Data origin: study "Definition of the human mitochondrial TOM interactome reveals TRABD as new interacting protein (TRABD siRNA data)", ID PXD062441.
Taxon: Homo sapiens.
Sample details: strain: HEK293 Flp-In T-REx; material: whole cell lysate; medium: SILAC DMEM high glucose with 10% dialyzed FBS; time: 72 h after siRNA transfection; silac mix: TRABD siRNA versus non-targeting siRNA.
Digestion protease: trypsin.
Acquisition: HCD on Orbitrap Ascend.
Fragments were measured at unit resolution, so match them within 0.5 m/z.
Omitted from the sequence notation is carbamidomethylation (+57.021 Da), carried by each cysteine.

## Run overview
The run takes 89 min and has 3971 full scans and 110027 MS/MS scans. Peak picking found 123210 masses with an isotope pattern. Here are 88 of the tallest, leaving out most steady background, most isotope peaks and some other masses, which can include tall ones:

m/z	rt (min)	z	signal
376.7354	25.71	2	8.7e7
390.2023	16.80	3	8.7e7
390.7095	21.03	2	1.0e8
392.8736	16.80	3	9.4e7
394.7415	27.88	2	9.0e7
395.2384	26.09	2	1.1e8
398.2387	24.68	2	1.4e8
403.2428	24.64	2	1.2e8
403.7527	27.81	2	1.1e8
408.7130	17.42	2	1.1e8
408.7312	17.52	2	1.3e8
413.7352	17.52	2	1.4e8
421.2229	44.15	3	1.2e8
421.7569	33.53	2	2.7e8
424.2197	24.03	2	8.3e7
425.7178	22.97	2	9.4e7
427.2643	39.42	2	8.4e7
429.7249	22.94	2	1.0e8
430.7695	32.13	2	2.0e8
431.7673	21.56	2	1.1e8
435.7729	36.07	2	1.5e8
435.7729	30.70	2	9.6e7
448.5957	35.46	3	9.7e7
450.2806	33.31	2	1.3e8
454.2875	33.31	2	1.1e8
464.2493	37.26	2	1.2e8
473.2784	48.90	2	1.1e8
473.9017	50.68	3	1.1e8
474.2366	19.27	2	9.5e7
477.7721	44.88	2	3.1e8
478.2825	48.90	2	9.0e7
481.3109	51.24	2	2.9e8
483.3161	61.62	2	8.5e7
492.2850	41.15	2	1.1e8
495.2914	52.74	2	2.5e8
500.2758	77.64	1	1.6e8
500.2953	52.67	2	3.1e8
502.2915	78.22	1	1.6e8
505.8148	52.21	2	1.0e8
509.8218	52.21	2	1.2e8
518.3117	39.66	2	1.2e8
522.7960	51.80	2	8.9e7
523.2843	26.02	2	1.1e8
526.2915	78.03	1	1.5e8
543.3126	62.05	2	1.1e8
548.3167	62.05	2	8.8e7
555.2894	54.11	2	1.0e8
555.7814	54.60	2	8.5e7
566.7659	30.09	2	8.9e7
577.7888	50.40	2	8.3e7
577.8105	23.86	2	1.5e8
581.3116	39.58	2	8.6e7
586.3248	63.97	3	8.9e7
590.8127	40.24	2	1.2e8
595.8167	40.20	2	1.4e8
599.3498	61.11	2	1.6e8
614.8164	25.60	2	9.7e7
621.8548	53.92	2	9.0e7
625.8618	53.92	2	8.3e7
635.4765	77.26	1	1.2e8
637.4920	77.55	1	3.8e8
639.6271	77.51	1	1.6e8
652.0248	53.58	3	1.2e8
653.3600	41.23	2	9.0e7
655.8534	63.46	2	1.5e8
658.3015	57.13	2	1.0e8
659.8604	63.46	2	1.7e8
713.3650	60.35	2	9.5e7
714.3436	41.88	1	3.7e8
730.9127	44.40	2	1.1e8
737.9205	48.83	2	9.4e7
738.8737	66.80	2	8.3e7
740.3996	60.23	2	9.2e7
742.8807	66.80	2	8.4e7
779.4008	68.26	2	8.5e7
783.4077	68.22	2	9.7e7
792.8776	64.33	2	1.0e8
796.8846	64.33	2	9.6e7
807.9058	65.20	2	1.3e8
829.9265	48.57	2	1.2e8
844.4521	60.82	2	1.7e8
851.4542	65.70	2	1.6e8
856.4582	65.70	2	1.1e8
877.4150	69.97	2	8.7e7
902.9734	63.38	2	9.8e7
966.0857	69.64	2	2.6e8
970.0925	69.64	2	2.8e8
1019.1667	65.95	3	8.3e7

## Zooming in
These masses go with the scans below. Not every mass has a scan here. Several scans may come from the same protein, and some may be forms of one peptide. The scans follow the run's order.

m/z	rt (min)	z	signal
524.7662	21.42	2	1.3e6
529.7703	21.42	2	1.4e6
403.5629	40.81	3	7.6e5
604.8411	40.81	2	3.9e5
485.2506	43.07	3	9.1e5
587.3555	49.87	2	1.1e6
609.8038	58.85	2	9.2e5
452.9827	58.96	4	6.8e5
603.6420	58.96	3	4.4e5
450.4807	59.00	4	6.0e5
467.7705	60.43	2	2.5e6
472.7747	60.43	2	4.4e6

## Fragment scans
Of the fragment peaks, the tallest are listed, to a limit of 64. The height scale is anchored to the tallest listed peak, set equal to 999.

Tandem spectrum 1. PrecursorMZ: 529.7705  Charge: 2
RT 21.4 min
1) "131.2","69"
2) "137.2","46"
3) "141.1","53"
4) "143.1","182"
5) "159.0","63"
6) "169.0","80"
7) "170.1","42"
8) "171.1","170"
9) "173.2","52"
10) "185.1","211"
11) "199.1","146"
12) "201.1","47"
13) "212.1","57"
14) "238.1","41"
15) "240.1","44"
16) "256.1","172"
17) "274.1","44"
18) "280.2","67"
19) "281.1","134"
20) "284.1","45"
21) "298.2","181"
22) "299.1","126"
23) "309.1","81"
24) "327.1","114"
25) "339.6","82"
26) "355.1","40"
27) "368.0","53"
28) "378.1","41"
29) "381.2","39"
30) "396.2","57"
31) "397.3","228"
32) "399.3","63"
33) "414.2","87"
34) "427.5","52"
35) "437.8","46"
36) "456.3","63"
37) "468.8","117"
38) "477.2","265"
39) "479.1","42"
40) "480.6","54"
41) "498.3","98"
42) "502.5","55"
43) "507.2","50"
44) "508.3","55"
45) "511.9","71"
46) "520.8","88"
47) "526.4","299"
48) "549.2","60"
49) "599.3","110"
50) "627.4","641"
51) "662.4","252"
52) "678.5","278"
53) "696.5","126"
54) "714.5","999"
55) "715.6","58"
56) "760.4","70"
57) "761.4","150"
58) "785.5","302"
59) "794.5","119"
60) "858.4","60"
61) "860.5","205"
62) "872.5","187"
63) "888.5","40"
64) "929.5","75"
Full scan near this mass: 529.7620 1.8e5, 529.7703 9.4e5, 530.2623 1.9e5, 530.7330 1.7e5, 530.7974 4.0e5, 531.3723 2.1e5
First choice: EGSASTEVLR[+10.0083] (prob. 0.99)
Peak identities: 714.5: y6 | 627.4: y5 | 785.5: y7 | 526.4: y4 | 662.4: b7 | 397.3: y3 | 185.1: y1 | 872.5: y8 | 298.2: y2 | 256.1: b3-H2O | 761.4: b8 | 696.5: y6-H2O | 327.1: b4-H2O | 520.8: parent-H2O 2+ | 414.2: b5-H2O | 169.0: b2-H2O | 929.5: y9 | 280.2: y2-H2O | 159.0: a2 | 715.6: y6 isotope | 508.3: y4-H2O | 274.1: b3

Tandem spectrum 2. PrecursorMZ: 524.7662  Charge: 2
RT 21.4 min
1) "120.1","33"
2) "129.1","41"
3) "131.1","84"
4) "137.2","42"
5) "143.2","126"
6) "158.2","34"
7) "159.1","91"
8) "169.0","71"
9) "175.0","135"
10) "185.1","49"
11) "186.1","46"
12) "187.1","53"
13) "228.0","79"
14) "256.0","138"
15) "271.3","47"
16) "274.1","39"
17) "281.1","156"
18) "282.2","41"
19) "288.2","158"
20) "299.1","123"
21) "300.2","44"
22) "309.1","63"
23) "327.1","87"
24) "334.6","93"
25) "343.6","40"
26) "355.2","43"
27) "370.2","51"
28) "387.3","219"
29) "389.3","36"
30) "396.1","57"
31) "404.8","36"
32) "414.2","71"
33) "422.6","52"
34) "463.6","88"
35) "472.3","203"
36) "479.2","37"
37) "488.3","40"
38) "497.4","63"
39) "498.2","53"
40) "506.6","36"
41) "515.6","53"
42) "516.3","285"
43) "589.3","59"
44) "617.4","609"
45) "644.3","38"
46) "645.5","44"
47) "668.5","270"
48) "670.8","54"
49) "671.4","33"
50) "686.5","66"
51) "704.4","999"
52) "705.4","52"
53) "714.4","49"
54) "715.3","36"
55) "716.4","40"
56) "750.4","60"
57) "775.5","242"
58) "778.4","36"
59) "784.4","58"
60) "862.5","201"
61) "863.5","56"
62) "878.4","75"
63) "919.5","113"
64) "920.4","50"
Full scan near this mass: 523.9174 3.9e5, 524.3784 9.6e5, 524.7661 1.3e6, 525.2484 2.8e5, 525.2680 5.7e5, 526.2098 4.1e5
Against scan 1, this peptide measures about 10.01 Da lighter. Recurring here: scan 1's b3. Shifted by that mass: scan 1's y1 to 175.0, y2 to 288.2, y3 to 387.3, y4 to 516.3, y5 to 617.4.
First choice: EGSASTEVLR (prob. 0.99)
Peak identities: 704.4: y6 | 617.4: y5 | 516.3: y4 | 775.5: y7 | 387.3: y3 | 862.5: y8 | 288.2: y2 | 256.0: b3-H2O | 175.0: y1 | 919.5: y9 | 159.1: a2 | 327.1: b4-H2O | 169.0: b2-H2O | 414.2: b5-H2O | 686.5: y6-H2O | 863.5: y8 isotope | 187.1: b2 | 705.4: y6 isotope | 920.4: y9 isotope | 271.3: y2-NH3 | 274.1: b3 | 644.3: b7-H2O | 158.2: y1-NH3

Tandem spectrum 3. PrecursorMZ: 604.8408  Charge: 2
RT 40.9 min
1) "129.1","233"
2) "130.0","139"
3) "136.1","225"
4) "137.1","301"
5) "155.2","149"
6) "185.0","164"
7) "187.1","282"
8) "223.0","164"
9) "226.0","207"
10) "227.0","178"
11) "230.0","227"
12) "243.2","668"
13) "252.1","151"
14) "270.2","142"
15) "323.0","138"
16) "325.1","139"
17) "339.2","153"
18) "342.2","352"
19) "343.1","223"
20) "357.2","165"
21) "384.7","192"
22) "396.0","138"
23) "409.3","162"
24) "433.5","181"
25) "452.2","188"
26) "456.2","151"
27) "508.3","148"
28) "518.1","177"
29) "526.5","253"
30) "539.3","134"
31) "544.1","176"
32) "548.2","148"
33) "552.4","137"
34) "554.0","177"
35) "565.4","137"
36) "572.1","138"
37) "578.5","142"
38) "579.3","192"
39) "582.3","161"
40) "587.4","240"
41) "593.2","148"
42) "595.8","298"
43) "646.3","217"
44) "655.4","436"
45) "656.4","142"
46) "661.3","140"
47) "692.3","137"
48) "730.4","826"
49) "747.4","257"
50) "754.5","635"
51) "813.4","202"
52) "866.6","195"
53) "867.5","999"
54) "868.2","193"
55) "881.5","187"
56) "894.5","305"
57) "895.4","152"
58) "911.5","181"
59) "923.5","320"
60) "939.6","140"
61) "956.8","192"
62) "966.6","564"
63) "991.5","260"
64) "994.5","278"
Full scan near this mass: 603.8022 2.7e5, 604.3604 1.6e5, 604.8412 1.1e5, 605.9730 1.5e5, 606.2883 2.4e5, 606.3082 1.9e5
First choice: NQVLVFVHSR[+10.0083] (prob. 0.99)
Peak identities: 867.5: y7 | 243.2: b2 | 754.5: y6 | 966.6: y8 | 655.4: y5 | 342.2: b3 | 595.8: parent-H2O 2+ | 185.0: y1 | 409.3: y3 | 508.3: y4 | 656.4: y5 isotope | 325.1: b3-NH3

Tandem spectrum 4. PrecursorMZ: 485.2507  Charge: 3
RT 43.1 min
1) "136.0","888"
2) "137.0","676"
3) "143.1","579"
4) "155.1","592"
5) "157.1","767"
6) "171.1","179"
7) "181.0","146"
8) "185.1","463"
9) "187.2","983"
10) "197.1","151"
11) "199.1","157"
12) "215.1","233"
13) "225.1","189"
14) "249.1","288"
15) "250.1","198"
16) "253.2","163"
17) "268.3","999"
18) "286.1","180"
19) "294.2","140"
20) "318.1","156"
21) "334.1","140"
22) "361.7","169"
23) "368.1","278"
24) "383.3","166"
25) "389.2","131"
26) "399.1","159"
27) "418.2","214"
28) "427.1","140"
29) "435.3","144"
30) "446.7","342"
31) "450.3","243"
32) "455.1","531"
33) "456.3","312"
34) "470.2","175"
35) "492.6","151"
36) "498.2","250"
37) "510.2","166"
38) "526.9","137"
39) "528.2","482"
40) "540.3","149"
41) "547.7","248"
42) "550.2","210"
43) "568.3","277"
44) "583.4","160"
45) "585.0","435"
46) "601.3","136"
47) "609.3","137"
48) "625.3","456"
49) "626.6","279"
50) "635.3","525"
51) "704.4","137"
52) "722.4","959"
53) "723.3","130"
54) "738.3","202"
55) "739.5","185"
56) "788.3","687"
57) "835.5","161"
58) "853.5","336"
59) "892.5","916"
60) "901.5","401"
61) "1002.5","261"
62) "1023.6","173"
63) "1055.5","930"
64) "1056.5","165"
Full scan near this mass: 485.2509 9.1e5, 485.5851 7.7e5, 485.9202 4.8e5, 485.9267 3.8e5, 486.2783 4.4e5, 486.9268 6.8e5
First choice: SPTLYGISHDDLK[+8.0142] (prob. 0.99)
Peak identities: 268.3: y2 | 722.4: y6 | 1055.5: y9 | 892.5: y8 | 136.0: Y immonium | 157.1: a2 | 155.1: y1 | 635.3: y5 | 528.2: y9 2+ | 185.1: b2 | 585.0: y10 2+ | 446.7: y8 2+ | 498.2: y4 | 418.2: y7 2+ | 286.1: b3 | 361.7: y6 2+ | 383.3: y3 | 1056.5: y9 isotope | 835.5: y7 | 399.1: b4 | 601.3: b6-H2O | 723.3: y6 isotope

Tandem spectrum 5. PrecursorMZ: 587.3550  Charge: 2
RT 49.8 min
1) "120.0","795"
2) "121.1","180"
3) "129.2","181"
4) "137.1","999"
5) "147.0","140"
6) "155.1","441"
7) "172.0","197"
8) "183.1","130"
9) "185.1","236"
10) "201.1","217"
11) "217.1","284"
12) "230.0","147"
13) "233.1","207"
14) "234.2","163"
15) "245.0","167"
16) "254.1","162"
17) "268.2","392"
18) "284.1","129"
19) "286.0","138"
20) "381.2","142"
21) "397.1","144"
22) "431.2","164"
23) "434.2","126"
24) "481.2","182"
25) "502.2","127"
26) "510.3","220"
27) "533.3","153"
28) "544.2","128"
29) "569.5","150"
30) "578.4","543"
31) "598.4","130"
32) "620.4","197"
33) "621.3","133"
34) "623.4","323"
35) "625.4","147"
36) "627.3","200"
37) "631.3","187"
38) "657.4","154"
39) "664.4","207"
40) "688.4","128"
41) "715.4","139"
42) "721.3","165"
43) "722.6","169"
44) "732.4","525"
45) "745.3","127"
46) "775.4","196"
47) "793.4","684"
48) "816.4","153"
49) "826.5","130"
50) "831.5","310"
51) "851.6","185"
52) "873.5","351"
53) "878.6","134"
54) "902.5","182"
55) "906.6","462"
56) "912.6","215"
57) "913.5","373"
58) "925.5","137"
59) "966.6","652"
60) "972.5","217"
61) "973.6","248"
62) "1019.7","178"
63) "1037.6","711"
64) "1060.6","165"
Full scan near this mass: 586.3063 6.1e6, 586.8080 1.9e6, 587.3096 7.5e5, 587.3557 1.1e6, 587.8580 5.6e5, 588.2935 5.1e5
First choice: K[+8.0142]ADEVLEILK[+8.0142] (prob. 0.99)
Peak identities: 137.1: y1-H2O | 1037.6: y9 | 793.4: b7 | 966.6: y8 | 578.4: parent-H2O 2+ | 906.6: b8 | 155.1: y1 | 268.2: y2 | 623.4: y5 | 510.3: y4 | 664.4: b6 | 775.4: b7-H2O | 851.6: y7 | 1019.7: b9 | 722.6: y6 | 533.3: b5-H2O | 381.2: y3 | 434.2: b4-H2O

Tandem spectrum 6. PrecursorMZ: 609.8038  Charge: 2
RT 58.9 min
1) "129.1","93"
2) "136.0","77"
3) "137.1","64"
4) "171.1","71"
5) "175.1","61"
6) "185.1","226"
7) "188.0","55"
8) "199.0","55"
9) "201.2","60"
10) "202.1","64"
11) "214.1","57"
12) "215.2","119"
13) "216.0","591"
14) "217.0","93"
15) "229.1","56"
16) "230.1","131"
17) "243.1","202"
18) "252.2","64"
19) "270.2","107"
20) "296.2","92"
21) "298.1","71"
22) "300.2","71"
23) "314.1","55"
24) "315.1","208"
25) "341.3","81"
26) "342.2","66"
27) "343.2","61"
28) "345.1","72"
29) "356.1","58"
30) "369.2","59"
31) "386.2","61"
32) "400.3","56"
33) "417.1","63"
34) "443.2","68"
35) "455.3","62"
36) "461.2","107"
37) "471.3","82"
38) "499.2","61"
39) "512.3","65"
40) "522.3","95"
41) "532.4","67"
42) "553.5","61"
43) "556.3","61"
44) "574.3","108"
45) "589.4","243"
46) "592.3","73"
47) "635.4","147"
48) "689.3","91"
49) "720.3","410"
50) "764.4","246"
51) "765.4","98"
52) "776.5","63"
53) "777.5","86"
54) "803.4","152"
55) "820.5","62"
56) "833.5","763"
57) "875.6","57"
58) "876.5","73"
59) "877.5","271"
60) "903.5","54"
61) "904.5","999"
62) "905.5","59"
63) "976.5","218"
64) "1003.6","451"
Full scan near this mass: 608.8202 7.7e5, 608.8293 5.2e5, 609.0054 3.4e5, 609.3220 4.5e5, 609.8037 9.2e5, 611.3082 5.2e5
First choice: TNVALMCMLR[+10.0083] (prob. 0.99)
Peak identities: 904.5: y7 | 833.5: y6 | 216.0: b2 | 1003.6: y8 | 720.3: y5 | 589.4: y4 | 185.1: y1 | 315.1: b3 | 471.3: a5 | 298.1: b3-NH3 | 386.2: b4 | 499.2: b5 | 905.5: y7 isotope | 369.2: b4-NH3 | 199.0: b2-NH3 | 903.5: b8-H2O

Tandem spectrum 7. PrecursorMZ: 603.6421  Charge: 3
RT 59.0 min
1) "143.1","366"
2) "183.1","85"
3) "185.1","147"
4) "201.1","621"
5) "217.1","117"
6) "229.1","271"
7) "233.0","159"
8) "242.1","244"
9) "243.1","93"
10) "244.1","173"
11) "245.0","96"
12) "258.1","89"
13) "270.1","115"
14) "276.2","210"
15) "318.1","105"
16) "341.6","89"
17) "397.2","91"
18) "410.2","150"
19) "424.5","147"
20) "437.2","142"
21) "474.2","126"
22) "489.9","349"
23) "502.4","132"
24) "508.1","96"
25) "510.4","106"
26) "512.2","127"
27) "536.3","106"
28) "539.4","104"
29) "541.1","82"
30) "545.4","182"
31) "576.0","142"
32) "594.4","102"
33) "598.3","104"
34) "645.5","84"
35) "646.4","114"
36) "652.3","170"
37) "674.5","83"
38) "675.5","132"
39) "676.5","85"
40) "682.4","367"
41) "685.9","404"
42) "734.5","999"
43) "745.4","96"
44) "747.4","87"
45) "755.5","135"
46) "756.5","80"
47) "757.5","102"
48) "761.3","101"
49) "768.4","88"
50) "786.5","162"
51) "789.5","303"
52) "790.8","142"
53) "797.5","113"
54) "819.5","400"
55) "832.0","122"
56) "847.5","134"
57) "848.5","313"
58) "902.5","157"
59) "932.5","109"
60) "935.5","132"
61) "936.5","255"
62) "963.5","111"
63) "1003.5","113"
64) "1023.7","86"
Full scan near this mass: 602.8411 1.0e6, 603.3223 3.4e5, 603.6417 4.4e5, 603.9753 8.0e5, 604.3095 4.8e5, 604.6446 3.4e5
First choice: DLLPYGFAIHHAGMTR[+10.0083] (prob. 0.99)
Peak identities: 734.5: y13 2+ | 201.1: a2 | 685.9: y12 2+ | 819.5: y7 | 682.4: y6 | 489.9: y13 3+ | 229.1: b2 | 545.4: y5 | 185.1: y1 | 576.0: y10 2+ | 847.5: y15 2+ | 502.4: y9 2+ | 474.2: y4 | 1003.5: y9 | 932.5: y8

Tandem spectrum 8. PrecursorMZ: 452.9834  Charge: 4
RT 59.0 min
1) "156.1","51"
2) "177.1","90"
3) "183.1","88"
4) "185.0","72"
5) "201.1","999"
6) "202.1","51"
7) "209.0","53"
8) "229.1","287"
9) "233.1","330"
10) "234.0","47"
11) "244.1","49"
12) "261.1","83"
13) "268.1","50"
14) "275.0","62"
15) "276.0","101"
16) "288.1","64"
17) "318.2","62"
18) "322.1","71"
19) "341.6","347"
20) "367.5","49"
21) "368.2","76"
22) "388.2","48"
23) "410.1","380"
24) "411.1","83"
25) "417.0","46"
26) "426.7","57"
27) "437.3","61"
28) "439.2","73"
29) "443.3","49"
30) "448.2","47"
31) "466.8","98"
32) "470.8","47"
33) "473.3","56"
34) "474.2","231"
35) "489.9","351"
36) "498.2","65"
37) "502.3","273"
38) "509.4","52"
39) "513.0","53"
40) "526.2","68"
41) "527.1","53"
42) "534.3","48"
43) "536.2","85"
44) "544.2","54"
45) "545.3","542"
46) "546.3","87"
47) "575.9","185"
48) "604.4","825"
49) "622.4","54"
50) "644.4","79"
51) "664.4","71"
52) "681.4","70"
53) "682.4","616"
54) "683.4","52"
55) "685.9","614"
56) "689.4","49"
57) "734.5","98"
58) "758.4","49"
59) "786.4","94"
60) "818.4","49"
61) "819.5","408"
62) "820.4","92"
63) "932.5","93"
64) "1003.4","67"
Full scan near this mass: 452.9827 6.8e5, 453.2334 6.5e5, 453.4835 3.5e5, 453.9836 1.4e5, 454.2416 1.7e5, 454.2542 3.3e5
Same neutral mass as scan 7, in a different charge state and at about the same time. Recurring here: that scan's y6, y7, y8, y9 2+, y10 2+, y12 2+, y13 2+ and y13 3+.
First choice: DLLPYGFAIHHAGMTR[+10.0083] (prob. 0.99)
Peak identities: 201.1: a2 | 604.4: y11 2+ | 682.4: y6 | 685.9: y12 2+ | 545.3: y5 | 819.5: y7 | 410.1: y7 2+ | 489.9: y13 3+ | 341.6: y6 2+ | 229.1: b2 | 502.3: y9 2+ | 474.2: y4 | 575.9: y10 2+ | 734.5: y13 2+ | 466.8: y8 2+ | 932.5: y8 | 820.4: y7 isotope | 546.3: y5 isotope | 664.4: y6-H2O | 683.4: y6 isotope

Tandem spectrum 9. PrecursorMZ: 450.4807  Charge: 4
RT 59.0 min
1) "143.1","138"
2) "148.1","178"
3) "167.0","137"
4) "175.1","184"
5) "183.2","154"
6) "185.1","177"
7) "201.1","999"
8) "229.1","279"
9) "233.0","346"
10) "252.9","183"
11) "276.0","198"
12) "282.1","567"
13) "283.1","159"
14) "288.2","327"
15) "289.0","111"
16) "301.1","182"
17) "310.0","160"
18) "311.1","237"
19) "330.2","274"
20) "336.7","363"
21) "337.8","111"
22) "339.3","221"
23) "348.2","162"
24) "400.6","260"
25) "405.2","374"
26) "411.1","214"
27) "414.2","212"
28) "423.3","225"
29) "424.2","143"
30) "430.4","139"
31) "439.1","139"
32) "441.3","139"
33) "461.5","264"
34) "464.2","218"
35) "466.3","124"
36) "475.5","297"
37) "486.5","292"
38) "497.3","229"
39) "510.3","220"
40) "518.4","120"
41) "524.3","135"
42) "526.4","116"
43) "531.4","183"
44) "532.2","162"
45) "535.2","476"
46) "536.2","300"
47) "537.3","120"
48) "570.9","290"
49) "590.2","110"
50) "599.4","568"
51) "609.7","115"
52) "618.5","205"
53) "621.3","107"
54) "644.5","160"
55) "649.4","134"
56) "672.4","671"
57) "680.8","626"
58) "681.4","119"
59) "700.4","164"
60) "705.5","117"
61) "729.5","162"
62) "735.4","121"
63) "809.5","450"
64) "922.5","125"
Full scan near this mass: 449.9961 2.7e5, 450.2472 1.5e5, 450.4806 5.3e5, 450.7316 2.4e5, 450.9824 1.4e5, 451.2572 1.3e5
Against scan 7, this peptide measures about 10.01 Da lighter. Shared peaks include scan 7's b2. Shifted by that mass: that scan's y1 to 175.1, y4 to 464.2, y5 to 535.2, y6 to 672.4, y7 to 809.5.
First choice: DLLPYGFAIHHAGMTR (prob. 0.99)
Peak identities: 201.1: a2 | 672.4: y6 | 680.8: y12 2+ | 599.4: y11 2+ | 535.2: y5 | 809.5: y7 | 405.2: y7 2+ | 336.7: y6 2+ | 233.0: y4 2+ | 570.9: y10 2+ | 229.1: b2 | 497.3: y9 2+ | 464.2: y4 | 276.0: y2 | 175.1: y1 | 729.5: y13 2+ | 430.4: b8-H2O 2+ | 439.1: b4 or b8 2+ | 922.5: y8

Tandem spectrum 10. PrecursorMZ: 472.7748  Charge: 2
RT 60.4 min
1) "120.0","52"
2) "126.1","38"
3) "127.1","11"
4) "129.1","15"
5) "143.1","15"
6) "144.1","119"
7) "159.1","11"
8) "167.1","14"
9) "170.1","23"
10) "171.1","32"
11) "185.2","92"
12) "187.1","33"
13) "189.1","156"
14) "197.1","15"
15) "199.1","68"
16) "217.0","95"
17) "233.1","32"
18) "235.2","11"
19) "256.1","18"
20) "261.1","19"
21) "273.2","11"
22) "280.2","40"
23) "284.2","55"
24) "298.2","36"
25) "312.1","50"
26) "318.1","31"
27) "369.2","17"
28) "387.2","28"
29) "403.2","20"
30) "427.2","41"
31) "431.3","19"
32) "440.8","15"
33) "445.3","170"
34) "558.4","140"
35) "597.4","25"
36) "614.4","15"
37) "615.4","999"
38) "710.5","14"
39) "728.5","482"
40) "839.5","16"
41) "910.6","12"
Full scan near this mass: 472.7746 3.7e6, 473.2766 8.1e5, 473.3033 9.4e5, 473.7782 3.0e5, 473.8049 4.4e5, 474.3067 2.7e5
First choice: DTLGLFLR[+10.0083] (prob. 0.99)
Peak identities: 615.4: y5 | 728.5: y6 | 445.3: y3 | 189.1: a2 | 558.4: y4 | 217.0: b2 | 185.2: y1 | 199.1: b2-H2O | 120.0: F immonium | 312.1: b3-H2O | 427.2: y3-H2O | 298.2: y2 | 387.2: b4 | 597.4: y5-H2O | 369.2: b4-H2O

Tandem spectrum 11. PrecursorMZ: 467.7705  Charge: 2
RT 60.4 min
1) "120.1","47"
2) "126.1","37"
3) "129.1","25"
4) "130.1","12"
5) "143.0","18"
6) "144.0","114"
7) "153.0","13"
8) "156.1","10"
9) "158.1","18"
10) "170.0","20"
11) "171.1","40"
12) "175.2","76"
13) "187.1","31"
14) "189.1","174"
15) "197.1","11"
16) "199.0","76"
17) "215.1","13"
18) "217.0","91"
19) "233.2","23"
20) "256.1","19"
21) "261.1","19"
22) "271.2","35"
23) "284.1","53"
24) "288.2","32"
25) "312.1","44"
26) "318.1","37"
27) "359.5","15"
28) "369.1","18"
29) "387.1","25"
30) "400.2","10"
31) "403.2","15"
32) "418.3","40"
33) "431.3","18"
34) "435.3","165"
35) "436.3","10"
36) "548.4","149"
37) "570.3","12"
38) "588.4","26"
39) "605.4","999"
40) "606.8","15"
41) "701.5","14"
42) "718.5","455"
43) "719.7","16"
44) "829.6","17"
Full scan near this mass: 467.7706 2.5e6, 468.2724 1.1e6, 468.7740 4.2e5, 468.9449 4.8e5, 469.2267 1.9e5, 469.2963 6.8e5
Relative to scan 10, the neutral mass is about 10.01 Da lighter. Shared peaks include that scan's b2 and b4. Moved by the same mass: scan 10's y1 to 175.2, y2 to 288.2, y3 to 435.3, y4 to 548.4, y5 to 605.4.
First choice: DTLGLFLR (prob. 0.99)
Peak identities: 605.4: y5 | 718.5: y6 | 189.1: a2 | 435.3: y3 | 548.4: y4 | 217.0: b2 | 199.0: b2-H2O | 175.2: y1 | 120.1: F immonium | 312.1: b3-H2O | 418.3: y3-NH3 | 271.2: y2-NH3 | 288.2: y2 | 588.4: y5-NH3 | 387.1: b4 | 719.7: y6 isotope | 436.3: y3 isotope

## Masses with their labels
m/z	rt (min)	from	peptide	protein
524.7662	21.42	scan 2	EGSASTEVLR	SNRNP200
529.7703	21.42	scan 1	EGSASTEVLR[+10.0083]	SNRNP200
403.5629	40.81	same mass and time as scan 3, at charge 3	NQVLVFVHSR[+10.0083]	SNRNP200
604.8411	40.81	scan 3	NQVLVFVHSR[+10.0083]	SNRNP200
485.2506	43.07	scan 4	SPTLYGISHDDLK[+8.0142]	SNRNP200
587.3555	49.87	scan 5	K[+8.0142]ADEVLEILK[+8.0142]	SNRNP200
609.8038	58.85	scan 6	TNVALMCMLR[+10.0083]	SNRNP200
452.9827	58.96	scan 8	DLLPYGFAIHHAGMTR[+10.0083]	SNRNP200
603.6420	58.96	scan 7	DLLPYGFAIHHAGMTR[+10.0083]	SNRNP200
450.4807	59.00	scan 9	DLLPYGFAIHHAGMTR	SNRNP200
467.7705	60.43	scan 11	DTLGLFLR	SNRNP200
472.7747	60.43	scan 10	DTLGLFLR[+10.0083]	SNRNP200

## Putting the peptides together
- Scans 1, 2, 3, 4, 5, 6, 7, 8, 9, 10 and 11: 7 peptides of U5 small nuclear ribonucleoprotein 200 kDa helicase (SNRNP200, O75643). These scans cover residues 285-294, 510-519, 719-728, 746-763, 776-791 and 932-944 of its 2136 residues.